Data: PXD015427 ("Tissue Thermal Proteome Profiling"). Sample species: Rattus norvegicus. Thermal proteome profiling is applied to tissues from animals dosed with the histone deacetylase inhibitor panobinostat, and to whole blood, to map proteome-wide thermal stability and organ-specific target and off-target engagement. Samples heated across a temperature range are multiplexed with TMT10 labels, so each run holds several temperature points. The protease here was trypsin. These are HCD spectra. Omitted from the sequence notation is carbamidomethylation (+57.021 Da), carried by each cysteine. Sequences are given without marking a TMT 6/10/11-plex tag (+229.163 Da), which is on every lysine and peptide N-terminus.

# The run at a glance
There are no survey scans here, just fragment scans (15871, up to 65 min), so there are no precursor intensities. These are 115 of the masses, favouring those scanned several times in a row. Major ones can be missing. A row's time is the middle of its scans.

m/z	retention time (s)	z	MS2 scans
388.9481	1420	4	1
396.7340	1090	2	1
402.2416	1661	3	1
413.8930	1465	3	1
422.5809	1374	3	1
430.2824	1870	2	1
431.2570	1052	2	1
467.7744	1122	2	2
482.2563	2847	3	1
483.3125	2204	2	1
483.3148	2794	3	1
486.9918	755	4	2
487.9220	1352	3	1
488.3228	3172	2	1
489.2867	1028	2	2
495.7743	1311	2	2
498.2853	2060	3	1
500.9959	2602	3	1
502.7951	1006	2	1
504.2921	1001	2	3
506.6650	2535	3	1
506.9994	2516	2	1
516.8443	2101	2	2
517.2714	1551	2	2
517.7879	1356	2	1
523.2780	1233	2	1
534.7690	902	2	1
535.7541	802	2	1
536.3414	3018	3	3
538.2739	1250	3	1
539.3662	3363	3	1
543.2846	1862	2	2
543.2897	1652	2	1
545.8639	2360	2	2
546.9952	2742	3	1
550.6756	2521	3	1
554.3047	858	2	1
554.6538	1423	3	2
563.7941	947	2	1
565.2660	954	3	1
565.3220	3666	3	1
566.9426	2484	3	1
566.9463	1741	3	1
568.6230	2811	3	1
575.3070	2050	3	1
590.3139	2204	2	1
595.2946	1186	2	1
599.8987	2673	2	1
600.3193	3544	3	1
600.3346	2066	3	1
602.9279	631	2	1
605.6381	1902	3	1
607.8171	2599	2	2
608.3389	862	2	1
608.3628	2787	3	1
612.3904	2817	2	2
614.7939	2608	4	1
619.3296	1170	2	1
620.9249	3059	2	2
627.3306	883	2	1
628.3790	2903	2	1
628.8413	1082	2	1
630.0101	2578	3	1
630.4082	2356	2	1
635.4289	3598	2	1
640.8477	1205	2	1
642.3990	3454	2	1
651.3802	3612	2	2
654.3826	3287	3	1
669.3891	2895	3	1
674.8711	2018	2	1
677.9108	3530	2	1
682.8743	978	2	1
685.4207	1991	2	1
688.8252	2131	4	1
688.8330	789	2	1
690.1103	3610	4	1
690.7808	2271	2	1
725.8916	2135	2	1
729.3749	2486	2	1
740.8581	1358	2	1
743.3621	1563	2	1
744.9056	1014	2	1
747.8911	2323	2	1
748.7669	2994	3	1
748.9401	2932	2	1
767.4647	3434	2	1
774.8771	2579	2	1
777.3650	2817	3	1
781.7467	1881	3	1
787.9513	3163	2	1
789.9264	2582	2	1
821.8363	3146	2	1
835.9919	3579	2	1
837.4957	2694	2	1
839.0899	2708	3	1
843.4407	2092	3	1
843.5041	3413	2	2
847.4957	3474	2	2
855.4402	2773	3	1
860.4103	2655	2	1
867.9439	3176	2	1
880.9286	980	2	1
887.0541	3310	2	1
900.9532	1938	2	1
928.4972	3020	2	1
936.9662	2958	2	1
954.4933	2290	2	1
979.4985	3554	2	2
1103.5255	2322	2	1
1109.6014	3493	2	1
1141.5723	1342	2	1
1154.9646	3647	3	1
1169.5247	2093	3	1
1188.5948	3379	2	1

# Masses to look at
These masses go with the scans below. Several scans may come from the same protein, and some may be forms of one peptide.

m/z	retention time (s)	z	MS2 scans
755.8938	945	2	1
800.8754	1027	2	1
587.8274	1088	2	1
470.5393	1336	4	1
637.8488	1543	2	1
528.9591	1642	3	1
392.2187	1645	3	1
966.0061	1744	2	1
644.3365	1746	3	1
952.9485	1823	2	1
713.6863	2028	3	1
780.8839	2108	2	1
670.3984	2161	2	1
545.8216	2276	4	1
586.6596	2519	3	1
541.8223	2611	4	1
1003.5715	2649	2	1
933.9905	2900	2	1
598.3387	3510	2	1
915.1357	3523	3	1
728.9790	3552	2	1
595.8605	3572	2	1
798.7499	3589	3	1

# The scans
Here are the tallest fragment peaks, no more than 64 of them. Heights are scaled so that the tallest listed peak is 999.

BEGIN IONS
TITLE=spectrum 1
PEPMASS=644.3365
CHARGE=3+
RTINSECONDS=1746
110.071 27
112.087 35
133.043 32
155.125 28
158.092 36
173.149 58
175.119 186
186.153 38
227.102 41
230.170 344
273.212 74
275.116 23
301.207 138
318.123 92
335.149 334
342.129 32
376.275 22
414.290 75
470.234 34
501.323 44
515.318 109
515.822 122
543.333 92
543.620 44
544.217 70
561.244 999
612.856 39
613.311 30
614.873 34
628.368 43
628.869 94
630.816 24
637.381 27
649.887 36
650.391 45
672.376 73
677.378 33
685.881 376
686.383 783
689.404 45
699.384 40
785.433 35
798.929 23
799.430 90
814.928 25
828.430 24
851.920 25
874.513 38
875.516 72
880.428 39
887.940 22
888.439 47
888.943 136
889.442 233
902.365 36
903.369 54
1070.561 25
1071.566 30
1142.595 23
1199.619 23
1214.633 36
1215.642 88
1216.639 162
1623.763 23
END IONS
Proposed sequence: ALEEKPEDPECR [0.99]
Identified fragments:
y1 175.119
y2 335.149
y4 561.244
y7 902.365
b1 301.207
b2 414.290
b3 543.333
b4 672.376
b5^2 515.318
b7^2 628.368
b8^2 685.881
b10^2 798.929
y1-NH3 158.092
y2-NH3 318.123
y4-NH3 544.217
a1 273.212
internal-PE 227.102
internal-PED 342.129
internal-KPED 699.384
imm R-NH3 112.087
imm C(cam) 133.043
tag ion 230.170
b5^2 isotope 515.822

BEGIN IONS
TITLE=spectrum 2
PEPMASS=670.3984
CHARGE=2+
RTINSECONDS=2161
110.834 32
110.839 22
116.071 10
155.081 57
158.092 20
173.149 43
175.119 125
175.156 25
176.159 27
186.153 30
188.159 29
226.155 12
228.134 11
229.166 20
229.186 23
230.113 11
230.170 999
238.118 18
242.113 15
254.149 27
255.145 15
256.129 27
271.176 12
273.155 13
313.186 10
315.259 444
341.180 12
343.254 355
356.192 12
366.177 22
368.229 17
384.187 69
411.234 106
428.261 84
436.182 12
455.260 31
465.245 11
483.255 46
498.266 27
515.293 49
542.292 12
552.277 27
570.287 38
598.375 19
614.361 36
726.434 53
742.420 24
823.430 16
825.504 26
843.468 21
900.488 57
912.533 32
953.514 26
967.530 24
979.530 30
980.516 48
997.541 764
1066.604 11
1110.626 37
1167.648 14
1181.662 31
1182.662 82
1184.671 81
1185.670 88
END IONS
Proposed sequence: IPGTQVSPGVR [0.99]
Identified fragments:
y1 175.119
y4 428.261
y5 515.293
y6 614.361
y7 742.420
y8 843.468
y9 900.488
y10 997.541
b1 343.254
b4 598.375
b5 726.434
b6 825.504
b7 912.533
b9 1066.604
y1-NH3 158.092
y4-NH3 411.234
y5-NH3 498.266
y10-H2O 979.530
y10-NH3 980.516
a1 315.259
internal-PG 155.081
internal-QV 228.134
internal-TQ 230.113
internal-PGT-H2O 238.118
internal-SPG 242.113
internal-PGV 254.149
internal-PGT 256.129
internal-VSPG 341.180
internal-PGTQ 384.187
internal-PGTQV 483.255
internal-PGTQVS 570.287
tag ion 230.170

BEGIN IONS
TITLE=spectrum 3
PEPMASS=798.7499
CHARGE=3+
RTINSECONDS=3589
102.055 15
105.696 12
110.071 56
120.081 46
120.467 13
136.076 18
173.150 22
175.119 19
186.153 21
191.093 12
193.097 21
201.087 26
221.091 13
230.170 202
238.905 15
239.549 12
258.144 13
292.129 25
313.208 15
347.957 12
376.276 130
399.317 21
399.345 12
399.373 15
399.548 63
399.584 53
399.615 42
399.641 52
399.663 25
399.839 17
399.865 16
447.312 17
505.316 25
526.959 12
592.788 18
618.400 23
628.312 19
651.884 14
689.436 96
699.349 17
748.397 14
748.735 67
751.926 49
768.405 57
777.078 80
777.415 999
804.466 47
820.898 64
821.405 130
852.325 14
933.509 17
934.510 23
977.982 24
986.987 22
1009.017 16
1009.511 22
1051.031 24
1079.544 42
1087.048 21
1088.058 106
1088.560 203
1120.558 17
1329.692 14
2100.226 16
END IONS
Proposed sequence: M[Oxidation]GEEAEAERLVEDALEK at M+1 [0.90]
Identified fragments:
y1 376.276
y2 505.316
y3 618.400
y4 689.436
y5 804.466
y6 933.509
y16^2 1009.017
b4-CH4SO 628.312
b5-CH4SO 699.349
p-CH4SO^3 777.078
imm E 102.055
tag ion 230.170
p-CH4SO^3 isotope 777.415
y6 isotope 934.510
y16^2 isotope 1009.511

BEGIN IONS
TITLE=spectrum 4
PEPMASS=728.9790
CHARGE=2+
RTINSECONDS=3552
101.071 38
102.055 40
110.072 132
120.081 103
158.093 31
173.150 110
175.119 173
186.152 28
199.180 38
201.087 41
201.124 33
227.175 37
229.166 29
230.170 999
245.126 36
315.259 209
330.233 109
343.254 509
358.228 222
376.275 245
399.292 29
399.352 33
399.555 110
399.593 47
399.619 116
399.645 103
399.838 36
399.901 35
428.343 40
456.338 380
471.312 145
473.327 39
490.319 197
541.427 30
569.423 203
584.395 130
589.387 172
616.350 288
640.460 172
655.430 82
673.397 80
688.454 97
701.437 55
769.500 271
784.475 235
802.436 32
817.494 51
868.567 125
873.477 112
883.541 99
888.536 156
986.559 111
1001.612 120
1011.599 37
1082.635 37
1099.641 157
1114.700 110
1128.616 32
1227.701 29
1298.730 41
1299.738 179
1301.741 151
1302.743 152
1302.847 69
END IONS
Proposed sequence: IIIAEVVNK [0.99]
Identified fragments:
y1 376.275
y2 490.319
y3 589.387
y4 688.454
y5 817.494
y6 888.536
y7 1001.612
y8 1114.700
b1 343.254
b2 456.338
b3 569.423
b4 640.460
b5 769.500
b6 868.567
a1 315.259
a2 428.343
a3 541.427
imm E 102.055
tag ion 230.170

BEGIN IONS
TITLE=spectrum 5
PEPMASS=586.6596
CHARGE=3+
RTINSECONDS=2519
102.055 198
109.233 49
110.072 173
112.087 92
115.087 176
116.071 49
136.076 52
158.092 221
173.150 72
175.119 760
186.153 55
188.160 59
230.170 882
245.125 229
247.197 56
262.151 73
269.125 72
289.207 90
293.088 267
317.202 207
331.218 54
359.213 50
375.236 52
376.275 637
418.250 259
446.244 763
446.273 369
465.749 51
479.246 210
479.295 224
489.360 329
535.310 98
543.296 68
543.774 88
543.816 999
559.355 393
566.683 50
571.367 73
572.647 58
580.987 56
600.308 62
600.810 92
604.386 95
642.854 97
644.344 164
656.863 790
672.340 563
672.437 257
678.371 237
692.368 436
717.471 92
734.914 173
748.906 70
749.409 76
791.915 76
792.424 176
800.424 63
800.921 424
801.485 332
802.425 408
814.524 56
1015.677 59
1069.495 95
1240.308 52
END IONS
Proposed sequence: SEPEERELLALSR [0.99]
Identified fragments:
y1 175.119
y2 262.151
y3 375.236
y4 446.273
y5 559.355
y6 672.437
y7 801.485
y8^2 479.295
y9^2 543.816
b1 317.202
b2 446.244
b3 543.296
b4 672.340
b6^2 479.246
b8^2 600.308
b10^2 692.368
b11^2 748.906
b12^2 792.424
y1-NH3 158.092
y2-NH3 245.125
y9-NH3^2 535.310
b7-NH3 1069.495
a1 289.207
a2 418.250
a4 644.344
p-NH3^3 580.987
imm E 102.055
imm R-NH3 112.087
tag ion 230.170
b11^2 isotope 749.409

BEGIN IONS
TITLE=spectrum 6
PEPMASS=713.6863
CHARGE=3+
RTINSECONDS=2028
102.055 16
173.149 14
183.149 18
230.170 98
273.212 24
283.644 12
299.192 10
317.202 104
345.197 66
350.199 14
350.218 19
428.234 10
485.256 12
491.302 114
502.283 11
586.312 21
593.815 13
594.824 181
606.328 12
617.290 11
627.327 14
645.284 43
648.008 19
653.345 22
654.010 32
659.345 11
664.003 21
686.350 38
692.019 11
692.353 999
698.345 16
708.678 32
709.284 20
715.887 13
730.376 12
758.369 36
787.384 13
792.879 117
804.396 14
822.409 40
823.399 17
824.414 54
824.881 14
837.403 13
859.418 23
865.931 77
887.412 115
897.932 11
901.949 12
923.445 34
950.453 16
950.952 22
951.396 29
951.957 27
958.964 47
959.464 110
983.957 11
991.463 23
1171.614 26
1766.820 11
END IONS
Proposed sequence: DM[Oxidation]GCLEPLRESDKD [0.99]
Identified fragments:
y2 491.302
y3 606.328
y5 822.409
y8^2 594.824
y9^2 659.345
y10^2 715.887
y12^2 824.414
y13^2 897.932
b1 345.197
b4 709.284
b12^2 824.881
y5-H2O 804.396
y8-NH3 1171.614
y8-NH3^2 586.312
y11-NH3^2 787.384
y13-CH4SO^2 865.931
b2-CH4SO 428.234
b3-CH4SO 485.256
b4-CH4SO 645.284
b5-CH4SO 758.369
b6-CH4SO 887.412
a1 317.202
p-CH4SO^3 692.353
internal-PLRESD 698.345
imm E 102.055
tag ion 230.170

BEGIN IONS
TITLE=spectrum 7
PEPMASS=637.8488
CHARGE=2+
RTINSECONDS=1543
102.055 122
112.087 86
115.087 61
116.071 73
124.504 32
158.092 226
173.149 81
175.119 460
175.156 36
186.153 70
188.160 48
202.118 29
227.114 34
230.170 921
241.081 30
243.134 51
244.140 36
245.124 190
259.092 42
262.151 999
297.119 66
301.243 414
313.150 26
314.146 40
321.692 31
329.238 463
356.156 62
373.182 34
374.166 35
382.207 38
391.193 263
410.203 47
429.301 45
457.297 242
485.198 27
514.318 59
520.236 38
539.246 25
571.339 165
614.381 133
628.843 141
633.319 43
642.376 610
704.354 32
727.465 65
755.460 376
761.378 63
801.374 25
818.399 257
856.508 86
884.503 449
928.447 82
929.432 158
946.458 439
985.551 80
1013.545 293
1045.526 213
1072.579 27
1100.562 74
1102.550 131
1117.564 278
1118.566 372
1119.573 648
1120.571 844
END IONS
Proposed sequence: VQGGALEESR [0.99]
Identified fragments:
y1 175.119
y2 262.151
y3 391.193
y4 520.236
y5 633.319
y6 704.354
y7 761.378
y8 818.399
y9 946.458
b1 329.238
b2 457.297
b3 514.318
b4 571.339
b5 642.376
b6 755.460
b7 884.503
b8 1013.545
y1-NH3 158.092
y2-H2O 244.140
y2-NH3 245.124
y3-H2O 373.182
y3-NH3 374.166
y8-NH3 801.374
y9-H2O 928.447
y9-NH3 929.432
a1 301.243
a2 429.301
a5 614.381
a6 727.465
a7 856.508
a8 985.551
p-H2O^2 628.843
internal-EE-H2O 241.081
internal-LE 243.134
internal-EE 259.092
internal-QGGA 314.146
imm E 102.055
imm R-NH3 112.087
tag ion 230.170

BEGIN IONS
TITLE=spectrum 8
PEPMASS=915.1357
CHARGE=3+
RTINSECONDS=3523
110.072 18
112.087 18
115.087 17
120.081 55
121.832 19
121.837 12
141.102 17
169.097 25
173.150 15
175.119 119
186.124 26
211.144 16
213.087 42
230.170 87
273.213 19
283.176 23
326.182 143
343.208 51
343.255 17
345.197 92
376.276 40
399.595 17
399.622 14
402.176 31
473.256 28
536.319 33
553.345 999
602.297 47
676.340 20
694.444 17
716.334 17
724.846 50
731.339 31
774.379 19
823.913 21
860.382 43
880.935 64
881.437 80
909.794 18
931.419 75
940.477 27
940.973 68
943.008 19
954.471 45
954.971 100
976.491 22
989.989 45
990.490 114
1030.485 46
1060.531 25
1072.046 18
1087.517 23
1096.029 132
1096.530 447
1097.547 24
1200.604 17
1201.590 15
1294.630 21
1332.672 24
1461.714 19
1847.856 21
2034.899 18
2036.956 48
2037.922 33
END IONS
Proposed sequence: DQEEEAVFRDVVNFAPDPLPAR [0.99]
Identified fragments:
y1 175.119
y3 343.208
y5 553.345
b1 345.197
b2 473.256
b3 602.297
b4 731.339
b5 860.382
b6 931.419
b7 1030.485
b10^2 724.846
b11^2 774.379
b12^2 823.913
b13^2 880.935
b14^2 954.471
b15^2 989.989
b17^2 1096.029
y3-NH3 326.182
y5-NH3 536.319
b10-NH3^2 716.334
b17-NH3^2 1087.517
internal-AP-CO 141.102
internal-AP 169.097
internal-PL 211.144
internal-PD 213.087
imm R-NH3 112.087
imm F 120.081
tag ion 230.170
b13^2 isotope 881.437
b14^2 isotope 954.971

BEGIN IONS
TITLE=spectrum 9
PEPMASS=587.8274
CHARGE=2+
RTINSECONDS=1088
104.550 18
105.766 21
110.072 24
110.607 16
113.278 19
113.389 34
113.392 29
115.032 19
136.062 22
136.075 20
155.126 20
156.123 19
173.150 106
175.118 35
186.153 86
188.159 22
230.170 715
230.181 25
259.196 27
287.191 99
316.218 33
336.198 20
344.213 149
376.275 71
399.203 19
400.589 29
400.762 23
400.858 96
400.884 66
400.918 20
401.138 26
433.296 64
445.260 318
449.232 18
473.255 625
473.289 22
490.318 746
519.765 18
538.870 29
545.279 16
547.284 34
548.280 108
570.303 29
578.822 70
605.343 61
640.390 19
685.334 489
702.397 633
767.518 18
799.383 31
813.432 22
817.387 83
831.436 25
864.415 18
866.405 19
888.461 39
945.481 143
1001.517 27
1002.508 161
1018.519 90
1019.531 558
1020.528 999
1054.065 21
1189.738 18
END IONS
Proposed sequence: GGEPDGGK [0.99]
Identified fragments:
y1 376.275
y2 433.296
y3 490.318
y4 605.343
y5 702.397
y6 831.436
y7 888.461
b1 287.191
b2 344.213
b3 473.255
b4 570.303
b5 685.334
b7 799.383
y3-NH3 473.289
y6-H2O 813.432
a1 259.196
a2 316.218
a3 445.260
p-H2O^2 578.822
tag ion 230.170

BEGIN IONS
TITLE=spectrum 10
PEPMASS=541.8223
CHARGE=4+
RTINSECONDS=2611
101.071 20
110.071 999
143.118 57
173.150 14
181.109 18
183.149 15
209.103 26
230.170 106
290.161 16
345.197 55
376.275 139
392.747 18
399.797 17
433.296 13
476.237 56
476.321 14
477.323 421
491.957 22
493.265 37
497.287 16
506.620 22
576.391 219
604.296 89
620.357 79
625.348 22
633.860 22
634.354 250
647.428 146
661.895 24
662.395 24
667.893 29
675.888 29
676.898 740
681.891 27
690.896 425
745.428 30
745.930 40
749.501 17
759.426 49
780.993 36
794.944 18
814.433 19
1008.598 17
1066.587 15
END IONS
Proposed sequence: DMQPILRPSIHAVTK [0.99]
Identified fragments:
y1 376.275
y2 477.323
y3 576.391
y4 647.428
y5^2 392.747
y12^2 780.993
b1 345.197
b2 476.237
b3 604.296
b5 814.433
b9^2 634.354
b10^2 690.896
b11^2 759.426
b11^3 506.620
b12^2 794.944
b7-NH3 1066.587
b9-H2O^2 625.348
b10-H2O^2 681.891
internal-HA-CO 181.109
internal-HA 209.103
imm Q 101.071
imm H 110.071
tag ion 230.170

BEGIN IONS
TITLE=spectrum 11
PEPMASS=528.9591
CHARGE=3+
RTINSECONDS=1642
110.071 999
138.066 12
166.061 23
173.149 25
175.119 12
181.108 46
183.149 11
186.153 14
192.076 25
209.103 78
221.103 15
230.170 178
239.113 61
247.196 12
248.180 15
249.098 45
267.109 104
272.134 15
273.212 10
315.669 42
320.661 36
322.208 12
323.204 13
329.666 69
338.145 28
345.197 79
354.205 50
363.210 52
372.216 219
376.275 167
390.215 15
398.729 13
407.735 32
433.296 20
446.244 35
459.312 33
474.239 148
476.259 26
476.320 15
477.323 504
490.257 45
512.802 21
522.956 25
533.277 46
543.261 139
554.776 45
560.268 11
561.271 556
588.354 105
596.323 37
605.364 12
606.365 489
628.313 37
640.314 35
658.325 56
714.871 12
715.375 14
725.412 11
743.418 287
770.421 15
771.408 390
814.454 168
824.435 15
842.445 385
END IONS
Proposed sequence: DESPLAHETK [0.99]
Identified fragments:
y1 376.275
y2 477.323
y3 606.365
y4 743.418
y4^2 372.216
y5 814.454
y5^2 407.735
y7^2 512.802
b1 345.197
b2 474.239
b3 561.271
b4 658.325
b5 771.408
b6 842.445
b7^2 490.257
b8^2 554.776
y2-H2O 459.312
y3-H2O 588.354
y4-H2O 725.412
y4-H2O^2 363.210
y5-H2O^2 398.729
b3-H2O 543.261
b4-H2O 640.314
b6-H2O 824.435
a2 446.244
a3 533.277
p-H2O^3 522.956
internal-AH-CO 181.108
internal-AH 209.103
internal-HE-CO 239.113
internal-HE-H2O 249.098
internal-HE 267.109
internal-AHE 338.145
imm H 110.071
tag ion 230.170

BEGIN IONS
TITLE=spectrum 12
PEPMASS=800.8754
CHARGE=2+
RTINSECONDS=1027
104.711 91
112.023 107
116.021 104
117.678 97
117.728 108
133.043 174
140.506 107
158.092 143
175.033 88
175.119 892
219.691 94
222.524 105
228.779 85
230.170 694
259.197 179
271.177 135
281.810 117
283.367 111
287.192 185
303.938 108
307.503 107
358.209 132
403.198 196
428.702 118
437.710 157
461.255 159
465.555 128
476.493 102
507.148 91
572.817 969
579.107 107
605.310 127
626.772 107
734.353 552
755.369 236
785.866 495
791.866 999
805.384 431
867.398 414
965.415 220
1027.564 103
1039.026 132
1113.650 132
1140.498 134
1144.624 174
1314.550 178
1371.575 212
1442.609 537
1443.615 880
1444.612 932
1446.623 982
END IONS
Proposed sequence: GSSGSEACSSSSLR [0.95]
Identified fragments:
y1 175.119
y8 867.398
y11 1140.498
y13 1314.550
b1 287.192
b3 461.255
b5 605.310
b6 734.353
b7 805.384
b8 965.415
y1-NH3 158.092
y2-NH3 271.177
y3-NH3 358.209
a1 259.197
p-H2O^2 791.866
imm C(cam) 133.043
tag ion 230.170

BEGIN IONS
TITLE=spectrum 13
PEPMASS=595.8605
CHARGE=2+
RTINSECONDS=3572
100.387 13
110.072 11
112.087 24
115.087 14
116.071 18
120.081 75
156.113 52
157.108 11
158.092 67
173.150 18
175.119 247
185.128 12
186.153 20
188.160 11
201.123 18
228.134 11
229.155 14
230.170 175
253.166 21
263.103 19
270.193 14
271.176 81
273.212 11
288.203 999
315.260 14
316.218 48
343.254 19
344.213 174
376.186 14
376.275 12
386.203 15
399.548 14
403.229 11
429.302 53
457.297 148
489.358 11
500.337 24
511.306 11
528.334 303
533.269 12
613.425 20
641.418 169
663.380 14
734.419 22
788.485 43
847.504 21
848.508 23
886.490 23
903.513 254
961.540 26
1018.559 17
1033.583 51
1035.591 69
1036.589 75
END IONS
Proposed sequence: NLAIFDLR [0.99]
Identified fragments:
y1 175.119
y2 288.203
y3 403.229
y5 663.380
y6 734.419
y7 847.504
b1 344.213
b2 457.297
b3 528.334
b4 641.418
b5 788.485
b6 903.513
y1-H2O 157.108
y1-NH3 158.092
y2-H2O 270.193
y2-NH3 271.176
y3-NH3 386.203
y4-NH3 533.269
b3-NH3 511.306
b6-NH3 886.490
a1 316.218
a2 429.302
a3 500.337
a4 613.425
internal-LA 185.128
internal-FD 263.103
internal-IFD 376.186
imm R-NH3 112.087
imm F 120.081
tag ion 230.170

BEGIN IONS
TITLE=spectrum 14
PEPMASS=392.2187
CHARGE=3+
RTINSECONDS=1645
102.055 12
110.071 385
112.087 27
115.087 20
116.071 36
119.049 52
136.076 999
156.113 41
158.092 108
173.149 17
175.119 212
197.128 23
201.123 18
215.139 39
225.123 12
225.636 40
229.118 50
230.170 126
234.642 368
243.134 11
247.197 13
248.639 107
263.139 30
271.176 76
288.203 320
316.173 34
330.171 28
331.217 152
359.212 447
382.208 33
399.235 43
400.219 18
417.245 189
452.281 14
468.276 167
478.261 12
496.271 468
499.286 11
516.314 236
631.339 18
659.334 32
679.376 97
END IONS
Proposed sequence: EHYVELR [0.99]
Identified fragments:
y1 175.119
y2 288.203
y3 417.245
y4 516.314
y5 679.376
b1 359.212
b2 496.271
b2^2 248.639
b3 659.334
b3^2 330.171
y1-NH3 158.092
y2-NH3 271.176
y3-H2O 399.235
y3-NH3 400.219
y4-NH3 499.286
b2-H2O 478.261
a1 331.217
a2 468.276
a3 631.339
internal-VE-CO 201.123
internal-EL-CO 215.139
internal-EL-H2O 225.123
internal-VE 229.118
internal-EL 243.134
internal-YV 263.139
imm E 102.055
imm H 110.071
imm R-NH3 112.087
imm Y 136.076
tag ion 230.170

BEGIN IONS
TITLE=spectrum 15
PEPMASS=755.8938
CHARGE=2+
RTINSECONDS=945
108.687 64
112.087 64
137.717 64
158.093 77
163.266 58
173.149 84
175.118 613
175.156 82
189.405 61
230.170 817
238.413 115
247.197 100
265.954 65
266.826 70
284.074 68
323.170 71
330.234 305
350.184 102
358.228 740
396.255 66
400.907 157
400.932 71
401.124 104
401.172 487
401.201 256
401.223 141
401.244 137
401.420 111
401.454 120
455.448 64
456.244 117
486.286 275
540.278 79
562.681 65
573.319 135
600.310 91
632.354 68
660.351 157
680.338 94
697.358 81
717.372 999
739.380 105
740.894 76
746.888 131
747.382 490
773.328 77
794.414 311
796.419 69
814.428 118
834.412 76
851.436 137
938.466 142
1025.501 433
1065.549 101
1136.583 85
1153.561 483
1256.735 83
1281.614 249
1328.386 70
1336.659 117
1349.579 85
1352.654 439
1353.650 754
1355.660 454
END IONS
Proposed sequence: QQSSGPPPGAAER [0.99]
Identified fragments:
y1 175.118
y6 600.310
y7 697.358
y8 794.414
y9 851.436
y10 938.466
y11 1025.501
y12 1153.561
b1 358.228
b2 486.286
b3 573.319
b4 660.351
b5 717.372
b6 814.428
b9 1065.549
b10 1136.583
b12 1336.659
y1-NH3 158.093
y7-NH3 680.338
y9-NH3 834.412
b6-H2O 796.419
a1 330.234
a4 632.354
p-H2O^2 746.888
p-NH3^2 747.382
internal-PPGA 323.170
imm R-NH3 112.087
tag ion 230.170

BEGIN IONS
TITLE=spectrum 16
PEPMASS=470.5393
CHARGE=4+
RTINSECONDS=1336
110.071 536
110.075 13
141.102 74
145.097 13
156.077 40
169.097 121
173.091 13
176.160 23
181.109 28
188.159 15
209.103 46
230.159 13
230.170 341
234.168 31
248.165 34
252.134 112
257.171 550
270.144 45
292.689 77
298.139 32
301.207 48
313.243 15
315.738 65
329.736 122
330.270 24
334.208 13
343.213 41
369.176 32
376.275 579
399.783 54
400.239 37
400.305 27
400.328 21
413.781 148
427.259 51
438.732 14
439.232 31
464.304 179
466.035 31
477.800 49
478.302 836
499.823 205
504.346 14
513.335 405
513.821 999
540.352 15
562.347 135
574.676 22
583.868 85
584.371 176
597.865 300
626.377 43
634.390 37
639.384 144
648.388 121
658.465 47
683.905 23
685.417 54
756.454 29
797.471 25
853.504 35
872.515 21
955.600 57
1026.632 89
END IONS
Proposed sequence: AKPAEAPATAHK [0.99]
Identified fragments:
y1 376.275
y2 513.335
y2^2 257.171
y3 584.371
y3^2 292.689
y4 685.417
y4^2 343.213
y5 756.454
y6 853.504
y6^2 427.259
b1 301.207
b2 658.465
b2^2 329.736
b4^2 413.781
b5 955.600
b5^2 478.302
b6 1026.632
b6^2 513.821
b7^2 562.347
b8^2 597.865
b9^2 648.388
b10^2 683.905
y4-H2O^2 334.208
b9-H2O^2 639.384
p-H2O^4 466.035
internal-PA-CO 141.102
internal-AT-CO 145.097
internal-PA 169.097
internal-AT 173.091
internal-AH-CO 181.109
internal-AH 209.103
internal-PAT-H2O 252.134
internal-PAT 270.144
internal-PAE 298.139
internal-PAEA 369.176
imm H 110.071
tag ion 230.170

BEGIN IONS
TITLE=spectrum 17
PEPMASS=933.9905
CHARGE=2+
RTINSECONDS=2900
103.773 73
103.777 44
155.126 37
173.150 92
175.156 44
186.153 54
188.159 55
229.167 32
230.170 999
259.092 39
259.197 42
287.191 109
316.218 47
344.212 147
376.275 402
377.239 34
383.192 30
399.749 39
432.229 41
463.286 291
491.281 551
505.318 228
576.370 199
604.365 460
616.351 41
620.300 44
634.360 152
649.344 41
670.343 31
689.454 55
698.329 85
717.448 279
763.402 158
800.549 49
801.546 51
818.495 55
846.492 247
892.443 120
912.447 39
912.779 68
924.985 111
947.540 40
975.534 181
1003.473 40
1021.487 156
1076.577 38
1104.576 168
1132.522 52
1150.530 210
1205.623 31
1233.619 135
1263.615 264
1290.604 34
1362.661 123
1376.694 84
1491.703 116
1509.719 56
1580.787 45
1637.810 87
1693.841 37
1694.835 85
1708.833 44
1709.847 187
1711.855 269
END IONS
Proposed sequence: GGFILEEEEEEK [0.99]
Identified fragments:
y1 376.275
y2 505.318
y3 634.360
y4 763.402
y5 892.443
y6 1021.487
y7 1150.530
y8 1263.615
y9 1376.694
y11 1580.787
b1 287.191
b2 344.212
b3 491.281
b4 604.365
b5 717.448
b6 846.492
b7 975.534
b8 1104.576
b9 1233.619
b10 1362.661
b11 1491.703
y3-H2O 616.351
y6-H2O 1003.473
y7-H2O 1132.522
a1 259.197
a2 316.218
a3 463.286
a4 576.370
a5 689.454
a6 818.495
a7 947.540
a8 1076.577
a9 1205.623
p-H2O^2 924.985
internal-EE 259.092
tag ion 230.170

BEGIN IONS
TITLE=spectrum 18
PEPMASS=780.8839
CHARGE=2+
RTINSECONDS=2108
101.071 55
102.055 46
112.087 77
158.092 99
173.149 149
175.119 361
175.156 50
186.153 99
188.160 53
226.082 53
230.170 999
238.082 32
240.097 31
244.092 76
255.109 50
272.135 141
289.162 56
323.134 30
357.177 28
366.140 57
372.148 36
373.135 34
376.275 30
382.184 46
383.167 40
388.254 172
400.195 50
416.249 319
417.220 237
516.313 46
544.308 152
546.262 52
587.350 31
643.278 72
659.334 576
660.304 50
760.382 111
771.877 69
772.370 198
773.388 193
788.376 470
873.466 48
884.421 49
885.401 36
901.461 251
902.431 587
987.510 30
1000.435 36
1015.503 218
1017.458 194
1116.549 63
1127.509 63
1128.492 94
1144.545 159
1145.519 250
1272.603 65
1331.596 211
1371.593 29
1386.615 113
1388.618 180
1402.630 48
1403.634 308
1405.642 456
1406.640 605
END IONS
Proposed sequence: WQDELNEQNR [0.99]
Identified fragments:
y1 175.119
y2 289.162
y3 417.220
y4 546.262
y5 660.304
y6 773.388
y7 902.431
y8 1017.458
y9 1145.519
b1 416.249
b2 544.308
b3 659.334
b4 788.376
b5 901.461
b6 1015.503
b7 1144.545
b8 1272.603
y1-NH3 158.092
y2-NH3 272.135
y3-NH3 400.195
y5-NH3 643.278
y7-NH3 885.401
y8-NH3 1000.435
y9-NH3 1128.492
b7-NH3 1127.509
a1 388.254
a2 516.313
a4 760.382
a5 873.466
a6 987.510
a7 1116.549
p-H2O^2 771.877
p-NH3^2 772.370
internal-QD 244.092
internal-ELN 357.177
internal-NEQ 372.148
internal-QDE 373.135
imm Q 101.071
imm E 102.055
imm R-NH3 112.087
tag ion 230.170

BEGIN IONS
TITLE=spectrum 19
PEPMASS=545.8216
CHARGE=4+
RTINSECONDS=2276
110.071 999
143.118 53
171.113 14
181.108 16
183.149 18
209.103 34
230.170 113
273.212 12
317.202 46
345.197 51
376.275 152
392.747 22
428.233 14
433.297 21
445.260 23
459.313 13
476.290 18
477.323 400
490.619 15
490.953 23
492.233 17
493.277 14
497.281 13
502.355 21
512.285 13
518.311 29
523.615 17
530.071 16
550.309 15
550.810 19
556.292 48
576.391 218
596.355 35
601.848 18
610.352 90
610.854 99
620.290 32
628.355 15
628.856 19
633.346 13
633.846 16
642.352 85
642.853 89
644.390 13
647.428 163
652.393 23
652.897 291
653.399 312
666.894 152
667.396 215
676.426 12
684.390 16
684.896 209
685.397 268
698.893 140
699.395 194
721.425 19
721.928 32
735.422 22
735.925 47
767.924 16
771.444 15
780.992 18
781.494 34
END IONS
Against scan 10, this peptide measures about 16.00 Da heavier. Recurring here: scan 10's b1, y1, y2, y3, y4, y5^2 and y12^2. Moved by the same mass, divided by the ion's charge: scan 10's b2 to 492.233, b3 to 620.290, b9^2 to 642.352, b10^2 to 698.893.
Proposed sequence: DM[Oxidation]QPILRPSIHAVTK [0.99]
Identified fragments:
y1 376.275
y2 477.323
y3 576.391
y4 647.428
y5^2 392.747
y12^2 780.992
b1 345.197
b2 492.233
b3 620.290
b7^2 550.309
b9^2 642.352
b10^2 698.893
y2-H2O 459.313
b2-CH4SO 428.233
b3-CH4SO 556.292
b9-H2O^2 633.346
a1 317.202
internal-AV-CO 143.118
internal-AV 171.113
internal-HA-CO 181.108
internal-HA 209.103
imm H 110.071
tag ion 230.170
b7^2 isotope 550.810
b9-H2O^2 isotope 633.846
b9^2 isotope 642.853
b10^2 isotope 699.395

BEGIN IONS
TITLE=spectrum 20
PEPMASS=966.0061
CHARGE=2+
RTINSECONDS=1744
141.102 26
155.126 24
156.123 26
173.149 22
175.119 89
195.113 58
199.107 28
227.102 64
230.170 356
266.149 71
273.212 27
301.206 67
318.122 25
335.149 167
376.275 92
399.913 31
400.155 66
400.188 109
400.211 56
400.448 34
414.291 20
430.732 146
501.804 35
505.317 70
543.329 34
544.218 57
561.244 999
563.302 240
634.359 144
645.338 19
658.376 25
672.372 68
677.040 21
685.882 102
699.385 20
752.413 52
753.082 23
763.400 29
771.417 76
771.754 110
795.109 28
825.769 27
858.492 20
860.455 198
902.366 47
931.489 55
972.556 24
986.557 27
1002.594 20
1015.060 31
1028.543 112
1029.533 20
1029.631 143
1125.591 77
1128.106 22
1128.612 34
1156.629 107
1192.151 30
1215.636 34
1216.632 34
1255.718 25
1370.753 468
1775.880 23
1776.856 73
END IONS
Same neutral mass as scan 1, in a different charge state and at about the same time. Shared peaks include scan 1's b2, b3, b4, b8^2, y1, y2, y4 and y7.
Proposed sequence: ALEEKPEDPECR [0.90]
Identified fragments:
y1 175.119
y2 335.149
y4 561.244
y7 902.366
b1 301.206
b2 414.291
b3 543.329
b4 672.372
b5 1029.631
b7 1255.718
b8 1370.753
b8^2 685.882
y2-NH3 318.122
y4-NH3 544.218
a1 273.212
internal-PE-CO 199.107
internal-PE 227.102
internal-KPED 699.385
tag ion 230.170

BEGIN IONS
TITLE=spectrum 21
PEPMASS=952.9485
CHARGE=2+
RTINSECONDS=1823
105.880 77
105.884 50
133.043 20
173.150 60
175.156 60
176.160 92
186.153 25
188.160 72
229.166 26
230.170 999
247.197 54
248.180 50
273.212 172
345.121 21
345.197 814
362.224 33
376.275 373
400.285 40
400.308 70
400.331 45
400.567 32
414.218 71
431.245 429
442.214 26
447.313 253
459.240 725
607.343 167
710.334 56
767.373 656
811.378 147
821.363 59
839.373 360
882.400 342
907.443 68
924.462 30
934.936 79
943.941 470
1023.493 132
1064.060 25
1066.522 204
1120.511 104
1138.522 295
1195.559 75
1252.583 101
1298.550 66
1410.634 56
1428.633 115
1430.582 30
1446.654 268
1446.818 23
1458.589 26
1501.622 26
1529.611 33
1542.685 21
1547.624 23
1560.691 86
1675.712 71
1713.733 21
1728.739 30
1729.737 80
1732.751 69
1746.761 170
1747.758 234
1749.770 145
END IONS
Proposed sequence: not identified

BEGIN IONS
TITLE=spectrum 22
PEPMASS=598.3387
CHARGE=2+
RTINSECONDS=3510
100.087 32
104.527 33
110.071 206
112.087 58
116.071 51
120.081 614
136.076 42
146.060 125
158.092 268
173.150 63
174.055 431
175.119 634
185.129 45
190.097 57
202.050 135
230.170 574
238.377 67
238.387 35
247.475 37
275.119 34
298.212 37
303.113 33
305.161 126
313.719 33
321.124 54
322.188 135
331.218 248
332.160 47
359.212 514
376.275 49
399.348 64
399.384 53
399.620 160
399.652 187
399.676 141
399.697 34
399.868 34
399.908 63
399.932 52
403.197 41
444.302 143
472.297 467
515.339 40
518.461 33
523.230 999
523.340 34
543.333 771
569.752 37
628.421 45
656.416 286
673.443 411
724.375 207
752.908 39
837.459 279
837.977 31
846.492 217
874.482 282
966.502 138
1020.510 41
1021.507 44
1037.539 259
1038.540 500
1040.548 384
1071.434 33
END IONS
Proposed sequence: EIALW[Dioxidation]FR [0.90]
Identified fragments:
y1 175.119
y2 322.188
y5 724.375
y6 837.459
b1 359.212
b2 472.297
b3 543.333
b4 656.416
b5 874.482
y1-NH3 158.092
y2-NH3 305.161
y3-NH3 523.230
a1 331.218
a2 444.302
a3 515.339
a4 628.421
a5 846.492
internal-IA 185.129
internal-IAL 298.212
internal-LW[Dioxidation] 332.160
internal-ALW[Dioxidation] 403.197
imm R-NH3 112.087
imm F 120.081
tag ion 230.170

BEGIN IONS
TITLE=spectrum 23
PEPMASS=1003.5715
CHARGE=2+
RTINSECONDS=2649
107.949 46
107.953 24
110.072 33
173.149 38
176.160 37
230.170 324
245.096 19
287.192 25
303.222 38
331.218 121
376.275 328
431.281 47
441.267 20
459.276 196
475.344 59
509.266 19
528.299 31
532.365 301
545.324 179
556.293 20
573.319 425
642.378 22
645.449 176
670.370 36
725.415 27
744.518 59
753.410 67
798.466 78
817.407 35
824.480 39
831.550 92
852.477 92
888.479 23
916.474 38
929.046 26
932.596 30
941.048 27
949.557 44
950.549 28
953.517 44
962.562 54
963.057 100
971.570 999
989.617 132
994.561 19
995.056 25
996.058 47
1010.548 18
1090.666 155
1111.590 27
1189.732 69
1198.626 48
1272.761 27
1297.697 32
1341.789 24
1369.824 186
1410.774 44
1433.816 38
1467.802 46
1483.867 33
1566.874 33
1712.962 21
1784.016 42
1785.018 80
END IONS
Proposed sequence: TQNPM[Oxidation]VTGTSVLGVK [0.99]
Identified fragments:
y1 376.275
y2 475.344
y3 532.365
y4 645.449
y5 744.518
y6 831.550
y7 932.596
y8 989.617
y9 1090.666
y10 1189.732
y12 1433.816
b1 331.218
b2 459.276
b3 573.319
b4 670.370
b5 817.407
b6 916.474
y12-CH4SO 1369.824
y13-CH4SO 1483.867
b2-H2O 441.267
b3-NH3 556.293
b5-CH4SO 753.410
b6-CH4SO 852.477
b8-CH4SO 1010.548
b9-CH4SO 1111.590
b10-CH4SO 1198.626
b11-CH4SO 1297.697
b12-CH4SO 1410.774
b13-CH4SO 1467.802
b14-CH4SO 1566.874
a1 303.222
a2 431.281
a3 545.324
a4 642.378
a6 888.479
p-CH4SO^2 971.570
p-H2O^2 994.561
p-NH3^2 995.056
internal-PM[Oxidation] 245.096
tag ion 230.170

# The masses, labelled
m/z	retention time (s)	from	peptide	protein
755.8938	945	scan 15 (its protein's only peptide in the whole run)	QQSSGPPPGAAER	Ltbp2 (rests on one peptide)
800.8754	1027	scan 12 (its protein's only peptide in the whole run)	GSSGSEACSSSSLR	Zfp106 (rests on one peptide)
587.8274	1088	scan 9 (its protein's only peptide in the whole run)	GGEPDGGK	Myo1e (rests on one peptide)
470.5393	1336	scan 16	AKPAEAPATAHK	a variant or close relative of Dlst
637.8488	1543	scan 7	VQGGALEESR	Cct7
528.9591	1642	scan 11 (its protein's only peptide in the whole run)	DESPLAHETK	Malt1 (rests on one peptide)
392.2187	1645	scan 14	EHYVELR	Nme3
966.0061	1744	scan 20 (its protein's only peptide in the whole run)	ALEEKPEDPECR	Ifit3 (rests on one peptide)
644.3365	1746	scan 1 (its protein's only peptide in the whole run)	ALEEKPEDPECR	Ifit3 (rests on one peptide)
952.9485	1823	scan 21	unlabelled	-
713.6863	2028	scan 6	DM[Oxidation]GCLEPLRESDKD	Itgal
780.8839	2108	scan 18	WQDELNEQNR	Engase
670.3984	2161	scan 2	IPGTQVSPGVR	Itgal
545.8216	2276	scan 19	DM[Oxidation]QPILRPSIHAVTK	Itgal
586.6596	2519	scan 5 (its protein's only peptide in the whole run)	SEPEERELLALSR	Sash3 (rests on one peptide)
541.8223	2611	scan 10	DMQPILRPSIHAVTK	Itgal
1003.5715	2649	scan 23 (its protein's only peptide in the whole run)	TQNPM[Oxidation]VTGTSVLGVK	Psmb4 (rests on one peptide)
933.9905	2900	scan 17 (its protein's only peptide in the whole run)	GGFILEEEEEEK	Xpa (rests on one peptide)
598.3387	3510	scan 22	EIALW[Dioxidation]FR	Nme3
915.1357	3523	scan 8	DQEEEAVFRDVVNFAPDPLPAR	Engase
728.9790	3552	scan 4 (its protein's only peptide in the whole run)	IIIAEVVNK	Myo1b (rests on one peptide)
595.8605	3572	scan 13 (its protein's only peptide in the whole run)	NLAIFDLR	Mios (rests on one peptide)
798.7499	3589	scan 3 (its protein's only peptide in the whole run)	M[Oxidation]GEEAEAERLVEDALEK at M+1	Ifit3 (rests on one peptide)

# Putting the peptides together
- Scans 1, 3 and 20: 2 peptides of Interferon-induced protein with tetratricopeptide repeats 3 (Ifit3, A0ABK0M1M6). These scans cover residues 216-227 and 274-290 of its 465 residues.
- Scans 2, 6, 10 and 19: 3 peptides of Integrin subunit alpha L (Itgal, F1LP44). These scans cover residues 566-576, 745-759 and 1148-1161 of its 1161 residues.
- Scans 8 and 18: 2 peptides of Cytosolic endo-beta-N-acetylglucosaminidase (Engase, A6HL61). These scans cover residues 42-63 and 272-281 of its 732 residues.
- Scans 14 and 22: 2 peptides of Nucleoside diphosphate kinase (Nme3, A6HCY6). These scans cover residues 67-73 and 146-152 of its 169 residues.